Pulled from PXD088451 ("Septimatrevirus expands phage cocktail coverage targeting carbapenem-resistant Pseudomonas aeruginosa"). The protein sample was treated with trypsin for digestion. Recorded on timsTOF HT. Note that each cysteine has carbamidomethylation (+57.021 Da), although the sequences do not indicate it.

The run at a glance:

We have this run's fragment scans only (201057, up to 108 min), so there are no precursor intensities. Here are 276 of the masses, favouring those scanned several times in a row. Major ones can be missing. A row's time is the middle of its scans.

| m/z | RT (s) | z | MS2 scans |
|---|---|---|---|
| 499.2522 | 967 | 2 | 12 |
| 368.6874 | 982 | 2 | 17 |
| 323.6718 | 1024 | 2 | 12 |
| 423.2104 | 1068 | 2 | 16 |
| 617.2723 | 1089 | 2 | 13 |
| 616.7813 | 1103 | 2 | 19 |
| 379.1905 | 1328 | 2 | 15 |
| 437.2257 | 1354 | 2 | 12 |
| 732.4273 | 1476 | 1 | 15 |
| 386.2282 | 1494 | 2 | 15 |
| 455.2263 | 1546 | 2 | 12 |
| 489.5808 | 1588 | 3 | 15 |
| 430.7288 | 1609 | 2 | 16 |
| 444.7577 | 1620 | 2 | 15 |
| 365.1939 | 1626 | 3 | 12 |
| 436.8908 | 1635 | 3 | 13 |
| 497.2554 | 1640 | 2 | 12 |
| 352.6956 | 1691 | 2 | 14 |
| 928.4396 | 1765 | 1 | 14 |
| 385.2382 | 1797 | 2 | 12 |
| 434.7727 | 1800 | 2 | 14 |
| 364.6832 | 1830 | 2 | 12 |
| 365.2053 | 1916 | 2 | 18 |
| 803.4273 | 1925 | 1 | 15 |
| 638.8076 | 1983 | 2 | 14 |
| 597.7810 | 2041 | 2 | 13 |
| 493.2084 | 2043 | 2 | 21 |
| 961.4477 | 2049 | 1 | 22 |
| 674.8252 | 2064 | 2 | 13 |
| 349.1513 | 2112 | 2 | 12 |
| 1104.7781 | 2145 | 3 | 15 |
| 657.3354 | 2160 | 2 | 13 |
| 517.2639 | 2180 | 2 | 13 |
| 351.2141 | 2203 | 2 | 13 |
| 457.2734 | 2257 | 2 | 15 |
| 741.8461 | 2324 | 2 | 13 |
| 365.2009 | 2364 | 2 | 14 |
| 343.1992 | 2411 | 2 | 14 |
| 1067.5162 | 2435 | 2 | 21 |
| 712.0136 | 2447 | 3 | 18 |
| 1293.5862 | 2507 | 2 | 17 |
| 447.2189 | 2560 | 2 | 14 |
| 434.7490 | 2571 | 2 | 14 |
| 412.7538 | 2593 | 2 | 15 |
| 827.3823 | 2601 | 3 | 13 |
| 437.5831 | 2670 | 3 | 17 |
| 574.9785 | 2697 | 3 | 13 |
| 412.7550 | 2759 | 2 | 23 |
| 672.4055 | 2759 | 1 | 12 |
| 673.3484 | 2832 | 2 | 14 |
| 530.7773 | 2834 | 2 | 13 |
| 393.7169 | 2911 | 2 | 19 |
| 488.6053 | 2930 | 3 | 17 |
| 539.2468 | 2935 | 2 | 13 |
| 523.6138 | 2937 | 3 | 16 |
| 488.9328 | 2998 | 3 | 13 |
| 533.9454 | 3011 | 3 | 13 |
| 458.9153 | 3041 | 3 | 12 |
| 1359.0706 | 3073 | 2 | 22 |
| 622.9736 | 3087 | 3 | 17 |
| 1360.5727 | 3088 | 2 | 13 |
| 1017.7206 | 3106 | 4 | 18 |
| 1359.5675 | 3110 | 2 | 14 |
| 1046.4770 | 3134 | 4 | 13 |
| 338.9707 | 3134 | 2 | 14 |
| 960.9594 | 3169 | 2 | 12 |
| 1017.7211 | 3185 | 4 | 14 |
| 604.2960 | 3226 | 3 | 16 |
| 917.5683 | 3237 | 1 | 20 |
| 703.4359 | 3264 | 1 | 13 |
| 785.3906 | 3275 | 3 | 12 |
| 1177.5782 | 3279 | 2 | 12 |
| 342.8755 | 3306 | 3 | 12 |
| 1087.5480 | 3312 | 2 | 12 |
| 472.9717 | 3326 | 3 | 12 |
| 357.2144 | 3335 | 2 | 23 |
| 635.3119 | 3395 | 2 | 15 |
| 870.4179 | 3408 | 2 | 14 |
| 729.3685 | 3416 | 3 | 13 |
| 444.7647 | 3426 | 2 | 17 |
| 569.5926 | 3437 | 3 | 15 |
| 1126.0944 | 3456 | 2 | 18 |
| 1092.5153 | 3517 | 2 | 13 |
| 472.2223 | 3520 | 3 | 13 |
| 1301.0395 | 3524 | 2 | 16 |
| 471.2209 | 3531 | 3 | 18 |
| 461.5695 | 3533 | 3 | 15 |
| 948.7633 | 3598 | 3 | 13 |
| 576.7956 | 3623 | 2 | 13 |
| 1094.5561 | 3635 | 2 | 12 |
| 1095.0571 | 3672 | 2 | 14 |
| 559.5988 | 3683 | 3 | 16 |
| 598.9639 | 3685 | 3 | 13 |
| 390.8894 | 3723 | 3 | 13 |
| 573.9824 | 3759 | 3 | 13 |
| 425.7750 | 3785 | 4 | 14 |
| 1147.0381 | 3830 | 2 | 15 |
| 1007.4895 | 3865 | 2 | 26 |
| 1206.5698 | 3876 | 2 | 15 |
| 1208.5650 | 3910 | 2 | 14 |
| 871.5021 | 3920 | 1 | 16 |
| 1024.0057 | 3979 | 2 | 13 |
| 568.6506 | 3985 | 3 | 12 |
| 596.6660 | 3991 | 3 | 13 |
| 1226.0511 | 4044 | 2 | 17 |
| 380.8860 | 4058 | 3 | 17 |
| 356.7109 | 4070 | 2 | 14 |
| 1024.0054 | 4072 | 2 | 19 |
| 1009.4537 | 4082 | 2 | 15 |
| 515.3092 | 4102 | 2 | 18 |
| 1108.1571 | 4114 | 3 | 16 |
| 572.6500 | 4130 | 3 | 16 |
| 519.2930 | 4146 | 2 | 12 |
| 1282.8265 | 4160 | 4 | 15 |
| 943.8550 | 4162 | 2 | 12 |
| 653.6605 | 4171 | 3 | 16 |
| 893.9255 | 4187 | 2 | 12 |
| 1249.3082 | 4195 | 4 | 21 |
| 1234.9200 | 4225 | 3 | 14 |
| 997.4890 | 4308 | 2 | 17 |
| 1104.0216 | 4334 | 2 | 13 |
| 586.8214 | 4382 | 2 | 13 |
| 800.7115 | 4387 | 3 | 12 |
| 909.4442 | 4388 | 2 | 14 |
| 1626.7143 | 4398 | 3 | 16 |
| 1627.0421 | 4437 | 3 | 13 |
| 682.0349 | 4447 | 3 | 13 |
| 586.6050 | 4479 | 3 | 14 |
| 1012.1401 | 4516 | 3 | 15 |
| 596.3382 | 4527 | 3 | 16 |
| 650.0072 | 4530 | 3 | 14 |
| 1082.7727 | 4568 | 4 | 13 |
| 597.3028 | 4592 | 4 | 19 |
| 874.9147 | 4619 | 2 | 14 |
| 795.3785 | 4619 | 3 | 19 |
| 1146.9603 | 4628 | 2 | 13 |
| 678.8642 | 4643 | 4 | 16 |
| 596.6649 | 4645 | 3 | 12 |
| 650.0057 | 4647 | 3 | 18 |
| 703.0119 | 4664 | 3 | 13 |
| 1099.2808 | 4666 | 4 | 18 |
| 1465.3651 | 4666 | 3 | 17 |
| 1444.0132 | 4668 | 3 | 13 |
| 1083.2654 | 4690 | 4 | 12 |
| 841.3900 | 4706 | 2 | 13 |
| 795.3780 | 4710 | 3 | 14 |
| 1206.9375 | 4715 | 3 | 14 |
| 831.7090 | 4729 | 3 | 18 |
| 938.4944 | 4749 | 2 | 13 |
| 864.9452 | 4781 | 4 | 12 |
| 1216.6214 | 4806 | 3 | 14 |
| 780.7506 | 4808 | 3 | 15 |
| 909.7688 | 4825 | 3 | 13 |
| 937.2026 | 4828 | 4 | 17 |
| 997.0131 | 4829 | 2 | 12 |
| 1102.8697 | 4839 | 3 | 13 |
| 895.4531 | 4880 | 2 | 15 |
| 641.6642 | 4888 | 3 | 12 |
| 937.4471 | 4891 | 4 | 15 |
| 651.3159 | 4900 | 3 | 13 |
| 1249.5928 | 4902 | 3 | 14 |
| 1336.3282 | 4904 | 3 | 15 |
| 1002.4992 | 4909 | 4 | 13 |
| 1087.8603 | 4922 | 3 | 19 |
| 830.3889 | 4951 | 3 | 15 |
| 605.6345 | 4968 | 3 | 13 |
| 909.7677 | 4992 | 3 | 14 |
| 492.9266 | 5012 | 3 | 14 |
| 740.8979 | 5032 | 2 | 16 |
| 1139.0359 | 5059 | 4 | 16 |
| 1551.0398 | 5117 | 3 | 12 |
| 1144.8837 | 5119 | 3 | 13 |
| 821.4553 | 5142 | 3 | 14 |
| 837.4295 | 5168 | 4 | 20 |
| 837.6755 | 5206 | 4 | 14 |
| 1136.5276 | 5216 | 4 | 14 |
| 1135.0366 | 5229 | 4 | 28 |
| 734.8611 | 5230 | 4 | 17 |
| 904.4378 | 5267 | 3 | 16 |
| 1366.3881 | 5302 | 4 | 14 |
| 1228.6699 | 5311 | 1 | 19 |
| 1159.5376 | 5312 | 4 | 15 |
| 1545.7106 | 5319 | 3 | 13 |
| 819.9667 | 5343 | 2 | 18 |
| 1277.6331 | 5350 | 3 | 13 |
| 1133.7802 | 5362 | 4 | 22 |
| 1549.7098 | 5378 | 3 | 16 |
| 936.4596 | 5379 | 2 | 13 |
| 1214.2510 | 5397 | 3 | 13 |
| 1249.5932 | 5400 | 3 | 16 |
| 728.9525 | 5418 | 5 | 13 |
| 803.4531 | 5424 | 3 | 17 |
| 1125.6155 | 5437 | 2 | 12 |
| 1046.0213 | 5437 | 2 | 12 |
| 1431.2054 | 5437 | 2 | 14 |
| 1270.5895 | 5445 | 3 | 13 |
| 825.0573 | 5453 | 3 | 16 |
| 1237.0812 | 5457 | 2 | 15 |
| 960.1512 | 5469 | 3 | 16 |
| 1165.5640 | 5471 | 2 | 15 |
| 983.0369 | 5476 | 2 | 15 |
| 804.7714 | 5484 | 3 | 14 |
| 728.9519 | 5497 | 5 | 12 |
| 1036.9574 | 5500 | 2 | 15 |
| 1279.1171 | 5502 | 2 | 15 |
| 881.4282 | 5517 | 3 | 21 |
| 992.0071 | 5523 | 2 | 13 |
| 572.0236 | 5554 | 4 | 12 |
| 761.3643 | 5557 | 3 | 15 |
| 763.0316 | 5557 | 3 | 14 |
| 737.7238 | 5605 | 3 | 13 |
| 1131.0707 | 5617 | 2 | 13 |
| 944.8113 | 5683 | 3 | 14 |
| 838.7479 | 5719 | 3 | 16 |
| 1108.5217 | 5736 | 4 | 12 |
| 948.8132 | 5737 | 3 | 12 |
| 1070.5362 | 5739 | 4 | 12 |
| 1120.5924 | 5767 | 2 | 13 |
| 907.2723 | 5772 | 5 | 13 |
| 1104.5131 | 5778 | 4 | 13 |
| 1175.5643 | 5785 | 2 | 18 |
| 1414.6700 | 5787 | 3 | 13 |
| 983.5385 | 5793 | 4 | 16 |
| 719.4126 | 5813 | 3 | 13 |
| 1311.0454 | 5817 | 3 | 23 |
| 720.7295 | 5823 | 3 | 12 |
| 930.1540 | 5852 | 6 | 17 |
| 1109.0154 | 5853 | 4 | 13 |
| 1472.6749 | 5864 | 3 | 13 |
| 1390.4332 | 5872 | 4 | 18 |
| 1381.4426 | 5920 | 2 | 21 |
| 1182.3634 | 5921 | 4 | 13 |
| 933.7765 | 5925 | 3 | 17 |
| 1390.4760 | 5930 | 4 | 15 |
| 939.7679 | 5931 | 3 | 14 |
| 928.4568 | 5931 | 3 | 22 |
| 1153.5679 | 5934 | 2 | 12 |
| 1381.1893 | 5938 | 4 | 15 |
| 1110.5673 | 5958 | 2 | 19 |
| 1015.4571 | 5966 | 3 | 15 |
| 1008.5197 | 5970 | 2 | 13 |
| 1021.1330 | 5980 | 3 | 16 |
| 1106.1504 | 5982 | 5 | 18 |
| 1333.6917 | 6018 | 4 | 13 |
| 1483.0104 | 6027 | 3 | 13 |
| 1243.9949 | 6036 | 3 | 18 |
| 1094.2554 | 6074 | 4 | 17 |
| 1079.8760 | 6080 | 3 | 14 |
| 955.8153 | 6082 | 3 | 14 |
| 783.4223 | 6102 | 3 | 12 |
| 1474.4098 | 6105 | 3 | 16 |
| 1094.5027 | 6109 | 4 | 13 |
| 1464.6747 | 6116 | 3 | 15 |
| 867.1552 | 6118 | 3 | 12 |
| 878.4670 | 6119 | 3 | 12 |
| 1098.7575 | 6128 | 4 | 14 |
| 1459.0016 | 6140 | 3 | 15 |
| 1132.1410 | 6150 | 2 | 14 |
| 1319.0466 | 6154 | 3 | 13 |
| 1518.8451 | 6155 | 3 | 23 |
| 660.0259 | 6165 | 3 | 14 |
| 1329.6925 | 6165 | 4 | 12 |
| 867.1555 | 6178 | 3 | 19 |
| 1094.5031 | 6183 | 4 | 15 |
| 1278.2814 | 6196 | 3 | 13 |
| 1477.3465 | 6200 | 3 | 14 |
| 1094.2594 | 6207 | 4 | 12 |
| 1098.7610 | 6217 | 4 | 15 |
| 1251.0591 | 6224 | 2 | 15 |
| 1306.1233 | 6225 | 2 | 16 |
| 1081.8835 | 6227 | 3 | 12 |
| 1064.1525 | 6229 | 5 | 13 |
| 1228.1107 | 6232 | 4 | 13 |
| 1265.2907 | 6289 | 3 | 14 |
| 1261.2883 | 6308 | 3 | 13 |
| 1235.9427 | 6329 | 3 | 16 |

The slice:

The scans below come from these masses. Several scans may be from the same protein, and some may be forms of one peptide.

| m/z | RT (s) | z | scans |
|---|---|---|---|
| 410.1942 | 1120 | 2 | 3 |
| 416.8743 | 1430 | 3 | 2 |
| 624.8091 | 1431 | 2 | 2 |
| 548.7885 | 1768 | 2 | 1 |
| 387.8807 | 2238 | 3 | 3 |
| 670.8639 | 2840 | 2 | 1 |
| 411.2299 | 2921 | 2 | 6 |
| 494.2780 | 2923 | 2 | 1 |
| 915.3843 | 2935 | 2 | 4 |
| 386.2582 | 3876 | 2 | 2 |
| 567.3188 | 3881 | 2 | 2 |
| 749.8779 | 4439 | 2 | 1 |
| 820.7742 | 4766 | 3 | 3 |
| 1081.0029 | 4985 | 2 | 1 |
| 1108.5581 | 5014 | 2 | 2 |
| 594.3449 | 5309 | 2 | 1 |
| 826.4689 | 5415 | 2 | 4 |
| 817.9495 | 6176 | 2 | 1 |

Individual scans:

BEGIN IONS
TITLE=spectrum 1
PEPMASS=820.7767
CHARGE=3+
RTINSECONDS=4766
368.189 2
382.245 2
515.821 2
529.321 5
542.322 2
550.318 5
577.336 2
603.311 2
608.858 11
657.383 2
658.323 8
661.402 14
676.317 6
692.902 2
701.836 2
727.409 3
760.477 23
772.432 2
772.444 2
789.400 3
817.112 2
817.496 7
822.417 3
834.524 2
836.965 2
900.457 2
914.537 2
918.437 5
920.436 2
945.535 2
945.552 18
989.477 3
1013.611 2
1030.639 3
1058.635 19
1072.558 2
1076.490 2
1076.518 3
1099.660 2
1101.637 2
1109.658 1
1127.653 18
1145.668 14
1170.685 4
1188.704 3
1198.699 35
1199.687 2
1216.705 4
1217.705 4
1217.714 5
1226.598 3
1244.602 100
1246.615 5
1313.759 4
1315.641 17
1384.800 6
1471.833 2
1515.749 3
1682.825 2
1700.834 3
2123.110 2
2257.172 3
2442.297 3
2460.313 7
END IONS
Match: LHSPLLVGQLSAPASAELDDELGK (0.99)
Ions assigned:
ion	m/z
y12	1244.602
b12-H2O	1198.699
b7	760.477
b10	1058.635
b11-H2O	1127.653
b9	945.552
y13	1315.641
b11	1145.668
b6	661.402
b12(2+)	608.858
y13(2+)	658.323
precursor	2460.313
b8	817.496
y6	676.317
b14	1384.800
b12 iso1	1217.714
y8	918.437
b13	1313.759
b12 iso1	1217.705
b12	1216.705
y7	789.400
y10	1076.518
a12	1188.704
y16(2+)	822.417
y12-H2O	1226.598
b15-H2O(2+)	727.409
y17	1700.834
y15	1515.749
b22	2257.172
y9	989.477
a10	1030.639
b13(2+)	657.383
y18(2+)	900.457
b14(2+)	692.902
y14(2+)	701.836
b21(2+)	1072.558
y17-H2O	1682.825
b12-NH3	1199.687
y21	2123.110
b15	1471.833

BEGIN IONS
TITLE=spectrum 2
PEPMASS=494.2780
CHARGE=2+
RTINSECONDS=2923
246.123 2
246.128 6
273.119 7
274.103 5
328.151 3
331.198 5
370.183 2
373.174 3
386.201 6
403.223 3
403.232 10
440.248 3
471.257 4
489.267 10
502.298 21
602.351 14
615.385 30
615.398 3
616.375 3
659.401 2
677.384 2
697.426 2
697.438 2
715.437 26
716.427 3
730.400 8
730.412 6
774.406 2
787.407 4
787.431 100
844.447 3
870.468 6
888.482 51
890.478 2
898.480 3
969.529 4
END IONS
Match: VTGDLVLDR (0.99)
Ions assigned:
ion	m/z
y7	787.431
y8	888.482
y5	615.385
y4	502.298
y3	403.232
y2-NH3	273.119
y8-H2O	870.468
y3-NH3	386.201
y6	730.412
int TGD	274.103
b4	373.174

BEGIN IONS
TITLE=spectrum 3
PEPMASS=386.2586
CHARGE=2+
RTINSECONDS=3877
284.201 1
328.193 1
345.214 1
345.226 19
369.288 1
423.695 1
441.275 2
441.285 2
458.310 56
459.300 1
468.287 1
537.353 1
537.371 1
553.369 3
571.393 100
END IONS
Match: SLLLGIR (0.80)
Ions assigned:
ion	m/z
y5	571.393
y4	458.310
y3	345.226
y4-NH3	441.285
y3-NH3	328.193

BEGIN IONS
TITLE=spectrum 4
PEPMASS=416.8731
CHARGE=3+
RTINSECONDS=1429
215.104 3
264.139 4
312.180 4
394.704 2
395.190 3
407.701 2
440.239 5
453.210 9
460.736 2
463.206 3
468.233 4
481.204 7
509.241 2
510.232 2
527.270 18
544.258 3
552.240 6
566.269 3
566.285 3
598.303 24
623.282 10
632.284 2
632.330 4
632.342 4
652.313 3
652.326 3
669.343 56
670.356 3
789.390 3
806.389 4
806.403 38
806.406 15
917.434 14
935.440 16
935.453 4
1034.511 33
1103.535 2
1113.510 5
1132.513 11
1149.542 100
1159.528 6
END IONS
Match: VDVEHAASQHR (0.99)
Ions assigned:
ion	m/z
y10	1149.542
y6	669.343
y7	806.403
y9	1034.511
y5	598.303
y4	527.270
y8	935.440
y8-H2O	917.434
y10-NH3	1132.513
int DVEH	481.204
y3	440.239
y2	312.180
y4(2+)	264.139
y8(2+)	468.233
y7-NH3(2+)	395.190
y7-NH3	789.390
y10-H2O(2+)	566.269
y6-NH3	652.313
b2	215.104
y7-H2O(2+)	394.704
y9-NH3(2+)	509.241

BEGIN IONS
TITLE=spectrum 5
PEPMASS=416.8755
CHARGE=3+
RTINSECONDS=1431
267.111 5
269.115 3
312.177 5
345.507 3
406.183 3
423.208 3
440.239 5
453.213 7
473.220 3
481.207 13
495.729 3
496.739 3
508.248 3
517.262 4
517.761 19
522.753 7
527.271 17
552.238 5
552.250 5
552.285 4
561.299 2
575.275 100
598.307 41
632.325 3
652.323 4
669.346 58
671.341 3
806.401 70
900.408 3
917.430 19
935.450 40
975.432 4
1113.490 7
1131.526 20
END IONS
Same precursor as scan 4 and at about the same time. Shared peaks include scan 4's y2, y3, y4, y5, y6, y7 and y8.
Match: VDVEHAASQHR (0.99)
Ions assigned:
ion	m/z
y10(2+)	575.275
y7	806.401
y6	669.346
y5	598.307
y8	935.450
y10-H2O	1131.526
y8-H2O	917.430
y9(2+)	517.761
y4	527.271
int DVEH	481.207
int EH	267.111
y3	440.239
y2	312.177
y6-NH3	652.323
y3-NH3	423.208

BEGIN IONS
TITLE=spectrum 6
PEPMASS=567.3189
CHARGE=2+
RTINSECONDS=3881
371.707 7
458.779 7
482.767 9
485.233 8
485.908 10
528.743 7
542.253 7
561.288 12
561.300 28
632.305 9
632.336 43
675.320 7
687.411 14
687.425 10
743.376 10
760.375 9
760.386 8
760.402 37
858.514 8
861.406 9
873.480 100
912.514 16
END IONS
Match: FLLQADSALR (0.90)
Ions assigned:
ion	m/z
y8	873.480
y6	632.336
y7	760.402
y5	561.300
y7-NH3	743.376

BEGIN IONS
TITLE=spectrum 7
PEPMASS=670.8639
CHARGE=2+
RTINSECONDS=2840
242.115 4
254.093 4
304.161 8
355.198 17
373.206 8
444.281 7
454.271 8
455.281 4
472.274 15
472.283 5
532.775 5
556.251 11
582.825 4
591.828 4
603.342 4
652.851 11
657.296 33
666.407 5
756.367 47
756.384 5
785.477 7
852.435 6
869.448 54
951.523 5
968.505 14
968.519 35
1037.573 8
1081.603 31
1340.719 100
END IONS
Match: GTTLVLVTHDER (0.99)
Ions assigned:
ion	m/z
precursor	1340.719
y7	869.448
y6	756.367
y8	968.519
y5	657.296
y9	1081.603
b4-H2O	355.198
b5	472.274
y4	556.251
y2	304.161
b4	373.206
b5-H2O	454.271
b10	1037.573
b8	785.477
a5	444.281
y7-NH3	852.435
y10(2+)	591.828
y10-H2O(2+)	582.825
b3-H2O	242.115

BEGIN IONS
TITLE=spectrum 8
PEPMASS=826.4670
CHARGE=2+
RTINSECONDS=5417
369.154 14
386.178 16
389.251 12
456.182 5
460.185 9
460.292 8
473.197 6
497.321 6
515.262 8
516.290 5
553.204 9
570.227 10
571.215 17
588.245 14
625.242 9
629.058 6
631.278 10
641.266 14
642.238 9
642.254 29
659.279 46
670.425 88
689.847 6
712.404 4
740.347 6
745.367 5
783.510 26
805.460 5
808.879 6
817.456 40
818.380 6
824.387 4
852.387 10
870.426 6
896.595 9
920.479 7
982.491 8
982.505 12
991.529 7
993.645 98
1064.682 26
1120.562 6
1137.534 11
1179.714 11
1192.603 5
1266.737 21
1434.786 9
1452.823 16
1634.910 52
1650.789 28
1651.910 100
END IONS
Match: QAWSDAPLLPIATLR (0.99)
Ions assigned:
ion	m/z
precursor	1651.910
y9	993.645
y6	670.425
b6	659.279
precursor-H2O(2+)	817.456
b6-NH3	642.254
y10	1064.682
y7	783.510
y12	1266.737
b5-NH3	571.215
b3	386.178
y13	1452.823
b3-NH3	369.154
b6-H2O	641.266
b5	588.245
b9	982.505
y3	389.251
y11	1179.714
b5-H2O	570.227
b8-NH3	852.387
int AWSD	460.185
y8	896.595
y4	460.292
y9(2+)	497.321
b4-NH3	456.182

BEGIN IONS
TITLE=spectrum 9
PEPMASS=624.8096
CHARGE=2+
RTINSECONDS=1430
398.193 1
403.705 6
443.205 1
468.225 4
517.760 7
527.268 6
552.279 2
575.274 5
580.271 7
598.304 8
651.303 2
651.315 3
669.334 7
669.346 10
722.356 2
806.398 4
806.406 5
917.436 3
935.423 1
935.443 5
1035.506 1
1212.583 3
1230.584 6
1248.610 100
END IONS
The same neutral mass as scan 5, in a different charge state and at about the same time. Shared peaks include scan 5's y4, y5, y6, y7, y8, y9(2+) and y10(2+).
Match: VDVEHAASQHR (0.99)
Ions assigned:
ion	m/z
precursor	1248.610
y6	669.346
y5	598.304
y9(2+)	517.760
b5	580.271
y7(2+)	403.705
y4	527.268
y10(2+)	575.274
y8	935.443
y8(2+)	468.225
y7	806.398
y8-H2O	917.436
b6	651.315
a5	552.279
b7	722.356

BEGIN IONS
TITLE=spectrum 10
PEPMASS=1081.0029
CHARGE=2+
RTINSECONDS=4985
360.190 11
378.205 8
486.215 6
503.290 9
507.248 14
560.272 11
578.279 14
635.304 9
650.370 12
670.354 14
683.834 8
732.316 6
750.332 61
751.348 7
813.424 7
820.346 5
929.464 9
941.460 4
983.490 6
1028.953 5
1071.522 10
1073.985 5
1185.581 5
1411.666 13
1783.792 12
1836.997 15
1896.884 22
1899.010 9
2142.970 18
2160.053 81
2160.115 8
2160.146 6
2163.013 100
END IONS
Match: YTLEAGDPEDAWYFNTLR (0.99)
Ions assigned:
ion	m/z
b7	750.332
y16	1896.884
b5	578.279
b4	507.248
y11	1411.666
y5	650.370
y15	1783.792
b3-H2O	360.190
b5-H2O	560.272
y4	503.290
b6	635.304
b3	378.205
y6	813.424
b7-H2O	732.316
y9	1185.581

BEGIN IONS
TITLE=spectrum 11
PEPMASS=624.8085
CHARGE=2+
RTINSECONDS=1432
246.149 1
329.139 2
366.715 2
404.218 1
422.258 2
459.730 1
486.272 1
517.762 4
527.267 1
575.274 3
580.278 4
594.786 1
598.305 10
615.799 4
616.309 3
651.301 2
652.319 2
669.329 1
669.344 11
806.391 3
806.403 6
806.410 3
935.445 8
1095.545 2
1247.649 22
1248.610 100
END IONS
Same precursor as scan 9 and at about the same time. The peaks in common include that scan's b6, y4, y5, y6, y7, y8, y9(2+) and y10(2+).
Match: VDVEHAASQHR (0.99)
Ions assigned:
ion	m/z
precursor	1248.610
y6	669.344
y5	598.305
y8	935.445
y7	806.403
precursor-H2O(2+)	615.799
y9(2+)	517.762
b5	580.278
y10(2+)	575.274
b6	651.301
y6-NH3	652.319
y4	527.267

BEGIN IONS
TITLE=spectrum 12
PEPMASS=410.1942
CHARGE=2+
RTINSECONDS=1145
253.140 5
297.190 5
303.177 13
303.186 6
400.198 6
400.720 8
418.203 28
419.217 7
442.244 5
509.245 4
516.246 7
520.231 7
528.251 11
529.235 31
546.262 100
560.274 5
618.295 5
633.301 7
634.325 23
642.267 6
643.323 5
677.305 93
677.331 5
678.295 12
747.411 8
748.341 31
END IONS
Match: AAMQDGAR (0.99)
Ions assigned:
ion	m/z
y5	546.262
y6	677.305
y7	748.341
y5-NH3	529.235
y4	418.203
y3	303.177
y5-H2O	528.251
y4-H2O	400.198

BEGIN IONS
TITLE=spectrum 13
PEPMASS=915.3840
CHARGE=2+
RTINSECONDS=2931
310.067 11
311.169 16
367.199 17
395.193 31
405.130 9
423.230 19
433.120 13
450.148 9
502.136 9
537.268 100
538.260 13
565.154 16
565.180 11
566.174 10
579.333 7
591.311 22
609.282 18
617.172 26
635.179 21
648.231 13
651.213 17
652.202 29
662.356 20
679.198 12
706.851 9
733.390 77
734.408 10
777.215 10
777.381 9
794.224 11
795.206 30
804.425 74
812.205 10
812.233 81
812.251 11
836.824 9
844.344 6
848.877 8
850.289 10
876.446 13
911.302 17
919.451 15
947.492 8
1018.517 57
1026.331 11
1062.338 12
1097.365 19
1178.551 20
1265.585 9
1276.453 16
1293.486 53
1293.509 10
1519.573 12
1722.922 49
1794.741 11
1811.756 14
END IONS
Match: AAPAPEPVADVCSDSDND (0.99)
Ions assigned:
ion	m/z
b6	537.268
y7	812.233
b8	733.390
b9	804.425
b11	1018.517
y12	1293.486
int PAPE	395.193
y7-NH3	795.206
y6	652.202
int PAPEPV	591.311
y6-NH3	635.179
b12	1178.551
y10	1097.365
y8	911.302
b4	311.169
y12-NH3	1276.453
b10	919.451
y4-NH3	433.120
y14	1519.573
y5	565.180
y7-H2O	794.224
y9	1026.331
y4	450.148
b13	1265.585

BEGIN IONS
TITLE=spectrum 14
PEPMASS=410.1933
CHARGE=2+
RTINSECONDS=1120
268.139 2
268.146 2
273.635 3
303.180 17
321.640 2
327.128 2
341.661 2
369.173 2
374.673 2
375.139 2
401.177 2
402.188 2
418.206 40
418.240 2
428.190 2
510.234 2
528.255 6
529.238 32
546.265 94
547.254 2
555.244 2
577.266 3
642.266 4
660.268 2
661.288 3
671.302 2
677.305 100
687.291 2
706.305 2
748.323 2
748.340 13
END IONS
Same precursor as scan 12 and at about the same time. The peaks in common include that scan's y3, y4, y5, y6 and y7.
Match: AAMQDGAR (0.99)
Ions assigned:
ion	m/z
y6	677.305
y5	546.265
y4	418.206
y5-NH3	529.238
y3	303.180
y7	748.340
y5-H2O	528.255
y5(2+)	273.635
y4-NH3	401.177
y6-NH3	660.268
y7(2+)	374.673
b4	402.188

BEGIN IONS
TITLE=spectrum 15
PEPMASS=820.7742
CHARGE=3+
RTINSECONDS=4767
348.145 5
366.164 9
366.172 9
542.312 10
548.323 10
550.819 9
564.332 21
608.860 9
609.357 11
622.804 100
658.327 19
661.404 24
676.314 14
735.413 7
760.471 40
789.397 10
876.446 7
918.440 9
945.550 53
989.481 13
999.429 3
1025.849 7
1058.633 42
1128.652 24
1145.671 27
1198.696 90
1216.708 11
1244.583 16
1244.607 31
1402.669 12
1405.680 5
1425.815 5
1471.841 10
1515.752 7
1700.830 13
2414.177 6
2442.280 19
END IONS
Same precursor as scan 1 and at about the same time. The peaks in common include that scan's y6, y7, y8, y9, y12, y13(2+), y15 and y17.
Match: LHSPLLVGQLSAPASAELDDELGK (0.90)
Ions assigned:
ion	m/z
y12(2+)	622.804
b12-H2O	1198.696
b9	945.550
b10	1058.633
b7	760.471
y12	1244.607
b11	1145.671
b6	661.404
b11-NH3	1128.652
b11-H2O(2+)	564.332
y13(2+)	658.327
y6	676.314
y9	989.481
y17	1700.830
y14	1402.669
b12(2+) iso1	609.357
b12	1216.708
b15	1471.841
y7	789.397
b5	548.323
y8	918.440
b12(2+)	608.860
y15	1515.752

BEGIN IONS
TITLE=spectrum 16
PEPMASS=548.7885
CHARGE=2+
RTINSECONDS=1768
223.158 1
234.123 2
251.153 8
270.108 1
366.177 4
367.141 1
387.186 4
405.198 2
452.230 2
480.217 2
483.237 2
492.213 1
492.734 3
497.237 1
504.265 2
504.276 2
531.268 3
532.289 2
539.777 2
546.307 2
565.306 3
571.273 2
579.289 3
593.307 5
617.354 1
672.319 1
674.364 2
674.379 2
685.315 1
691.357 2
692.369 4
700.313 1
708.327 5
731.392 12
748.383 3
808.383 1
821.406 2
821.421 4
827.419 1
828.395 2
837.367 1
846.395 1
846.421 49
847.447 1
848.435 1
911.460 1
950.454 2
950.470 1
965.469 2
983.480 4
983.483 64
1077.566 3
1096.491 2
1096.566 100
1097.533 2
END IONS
Match: IHDGGLVEEK (0.99)
Ions assigned:
ion	m/z
precursor	1096.566
y8	846.421
y7	731.392
b2	251.153
b6	593.307
b7	692.369
y9	983.480
b3	366.177
b8	821.421
y3-H2O	387.186
a6	565.306
y4	504.265
y9-H2O(2+)	483.237
b5	480.217
y6	674.364
y9-H2O	965.469
y8-H2O	828.395
precursor-H2O(2+)	539.777
y3	405.198
b9	950.454
a2	223.158
y5	617.354

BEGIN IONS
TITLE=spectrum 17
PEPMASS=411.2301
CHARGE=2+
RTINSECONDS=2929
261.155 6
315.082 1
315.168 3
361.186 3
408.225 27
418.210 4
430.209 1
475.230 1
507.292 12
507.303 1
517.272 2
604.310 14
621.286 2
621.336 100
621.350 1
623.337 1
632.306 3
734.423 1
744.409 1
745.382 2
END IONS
Match: SINVFGGK (0.99)
Ions assigned:
ion	m/z
y6	621.336
y4	408.225
y6-NH3	604.310
y5	507.292
y3	261.155
int NVFG	418.210
int NVF	361.186
b3	315.168
y7	734.423

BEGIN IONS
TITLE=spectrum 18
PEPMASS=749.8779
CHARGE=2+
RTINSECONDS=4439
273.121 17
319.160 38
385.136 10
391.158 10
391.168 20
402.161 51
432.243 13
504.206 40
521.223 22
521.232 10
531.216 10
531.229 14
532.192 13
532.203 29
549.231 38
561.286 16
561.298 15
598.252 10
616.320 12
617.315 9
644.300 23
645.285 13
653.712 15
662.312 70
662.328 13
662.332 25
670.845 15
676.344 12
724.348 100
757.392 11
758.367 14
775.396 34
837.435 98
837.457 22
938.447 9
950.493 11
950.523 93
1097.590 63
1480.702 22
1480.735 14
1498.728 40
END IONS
Match: SANEFIIYEIDGK (0.99)
Ions assigned:
ion	m/z
y6	724.348
y7	837.435
y8	950.523
b6	662.312
y9	1097.590
b4	402.161
b5	549.231
y3	319.160
b7	775.396
b5-NH3	532.203
b6-H2O	644.300
int YEID	521.223
b3	273.121
y5	561.286
y11(2+)	670.845
b7-NH3	758.367
y4	432.243
y11-NH3(2+)	662.328
b6-NH3	645.285
b7-H2O	757.392
b4-NH3	385.136
b5-H2O	531.216
a5	521.232
int NEF	391.158
b8	938.447

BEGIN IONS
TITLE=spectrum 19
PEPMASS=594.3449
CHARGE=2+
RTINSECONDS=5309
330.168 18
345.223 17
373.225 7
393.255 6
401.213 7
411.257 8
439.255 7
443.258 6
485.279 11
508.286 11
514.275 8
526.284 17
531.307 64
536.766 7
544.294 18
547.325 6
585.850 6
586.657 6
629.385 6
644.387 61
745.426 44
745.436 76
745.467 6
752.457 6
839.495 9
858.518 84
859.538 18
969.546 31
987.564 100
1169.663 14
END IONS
Match: SLELTLWGLR (0.99)
Ions assigned:
ion	m/z
y8	987.564
y7	858.518
y6	745.436
y4	531.307
y5	644.387
y8-H2O	969.546
b3	330.168
b5	544.294
b5-H2O	526.284
y3	345.223
y8-H2O(2+)	485.279
y4-NH3	514.275
y6(2+)	373.225
b4	443.258

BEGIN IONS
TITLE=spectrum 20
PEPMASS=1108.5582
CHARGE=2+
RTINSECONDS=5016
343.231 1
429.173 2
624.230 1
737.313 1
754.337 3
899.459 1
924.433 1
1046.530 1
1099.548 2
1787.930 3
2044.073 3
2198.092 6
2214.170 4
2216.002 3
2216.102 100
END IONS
Match: QGDQPDLGLFVFNQGEQPVK (0.90)
Ions assigned:
ion	m/z
precursor	2216.102
y16	1787.930
b7	754.337
b4	429.173
precursor-H2O(2+)	1099.548
y8	899.459
y3	343.231
b7-NH3	737.313
b9	924.433
y9	1046.530
b6-NH3	624.230

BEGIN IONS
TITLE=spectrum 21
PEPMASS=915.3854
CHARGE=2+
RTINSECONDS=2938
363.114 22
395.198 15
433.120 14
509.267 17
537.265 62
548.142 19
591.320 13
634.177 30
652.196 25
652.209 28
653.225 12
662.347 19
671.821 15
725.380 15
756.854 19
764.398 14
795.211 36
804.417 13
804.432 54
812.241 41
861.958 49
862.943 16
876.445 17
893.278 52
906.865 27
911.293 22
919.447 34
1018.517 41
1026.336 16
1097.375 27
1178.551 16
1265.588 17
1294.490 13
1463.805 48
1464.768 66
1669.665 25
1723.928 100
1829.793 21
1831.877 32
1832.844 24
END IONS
The same precursor as scan 13 and at about the same time. Shared peaks include that scan's b11, b12, b13, y6, y7, y8, y9 and y10.
Match: AAPAPEPVADVCSDSDND (0.90)
Ions assigned:
ion	m/z
b6	537.265
b9	804.432
y8-H2O	893.278
y7	812.241
b11	1018.517
y7-NH3	795.211
b10	919.447
y6	652.209
y10	1097.375
precursor-NH3(2+)	906.865
y16-H2O	1669.665
y8	911.293
y3	363.114
y5-NH3	548.142
b13	1265.588
y9	1026.336
b12	1178.551
y4-NH3	433.120

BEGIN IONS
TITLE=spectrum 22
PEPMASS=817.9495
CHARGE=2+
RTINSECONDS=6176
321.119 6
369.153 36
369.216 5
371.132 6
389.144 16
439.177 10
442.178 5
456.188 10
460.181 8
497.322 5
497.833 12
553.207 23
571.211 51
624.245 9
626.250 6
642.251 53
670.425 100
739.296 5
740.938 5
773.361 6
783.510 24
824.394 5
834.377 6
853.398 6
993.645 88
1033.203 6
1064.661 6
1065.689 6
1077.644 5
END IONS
Against scan 8, the neutral mass is about 17.04 Da lighter. The peaks in common include that scan's y6, y7, y9 and y9(2+). Moved by the same mass: that scan's b3 to 369.153, b5 to 571.211, b6 to 642.251.
Match: (-17.03)-QAWSDAPLLPIATLR (0.99)
Ions assigned:
ion	m/z
y6	670.425
y9	993.645
b6	642.251
b5	571.211
b3	369.153
y7	783.510
b5-H2O	553.207
int WSD	389.144
b4	456.188
b6-H2O	624.245
int AWSD	460.181
b8-H2O	834.377
int WSD-H2O	371.132
y9(2+)	497.322
b7	739.296

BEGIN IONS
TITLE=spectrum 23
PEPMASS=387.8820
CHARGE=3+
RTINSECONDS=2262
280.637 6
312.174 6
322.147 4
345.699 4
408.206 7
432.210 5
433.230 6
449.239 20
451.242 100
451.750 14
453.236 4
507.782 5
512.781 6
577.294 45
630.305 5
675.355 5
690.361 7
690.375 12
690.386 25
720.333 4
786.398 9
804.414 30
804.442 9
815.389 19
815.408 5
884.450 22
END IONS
Match: FLPNLQHHR (0.99)
Ions assigned:
ion	m/z
y7(2+)	451.242
y4	577.294
y6	804.414
y7-NH3	884.450
y3	449.239
y5	690.375
y4-NH3(2+)	280.637
y2	312.174
y8(2+)	507.782
y3-NH3	432.210
y5(2+)	345.699

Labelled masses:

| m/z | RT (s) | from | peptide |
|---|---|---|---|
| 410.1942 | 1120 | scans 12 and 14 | AAMQDGAR |
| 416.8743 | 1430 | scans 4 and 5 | VDVEHAASQHR |
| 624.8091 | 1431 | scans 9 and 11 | VDVEHAASQHR |
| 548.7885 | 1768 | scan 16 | IHDGGLVEEK |
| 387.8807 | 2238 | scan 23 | FLPNLQHHR |
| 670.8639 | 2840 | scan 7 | GTTLVLVTHDER |
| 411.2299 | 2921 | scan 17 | SINVFGGK |
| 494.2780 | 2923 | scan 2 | VTGDLVLDR |
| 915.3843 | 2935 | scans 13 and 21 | AAPAPEPVADVCSDSDND |
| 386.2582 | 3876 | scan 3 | SLLLGIR (uncertain) |
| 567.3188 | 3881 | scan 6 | FLLQADSALR |
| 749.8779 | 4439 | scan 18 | SANEFIIYEIDGK |
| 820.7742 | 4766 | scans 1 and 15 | LHSPLLVGQLSAPASAELDDELGK |
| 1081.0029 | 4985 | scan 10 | YTLEAGDPEDAWYFNTLR |
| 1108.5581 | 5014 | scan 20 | QGDQPDLGLFVFNQGEQPVK |
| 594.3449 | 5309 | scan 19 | SLELTLWGLR |
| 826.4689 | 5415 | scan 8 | QAWSDAPLLPIATLR |
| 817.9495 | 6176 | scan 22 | (-17.03)-QAWSDAPLLPIATLR |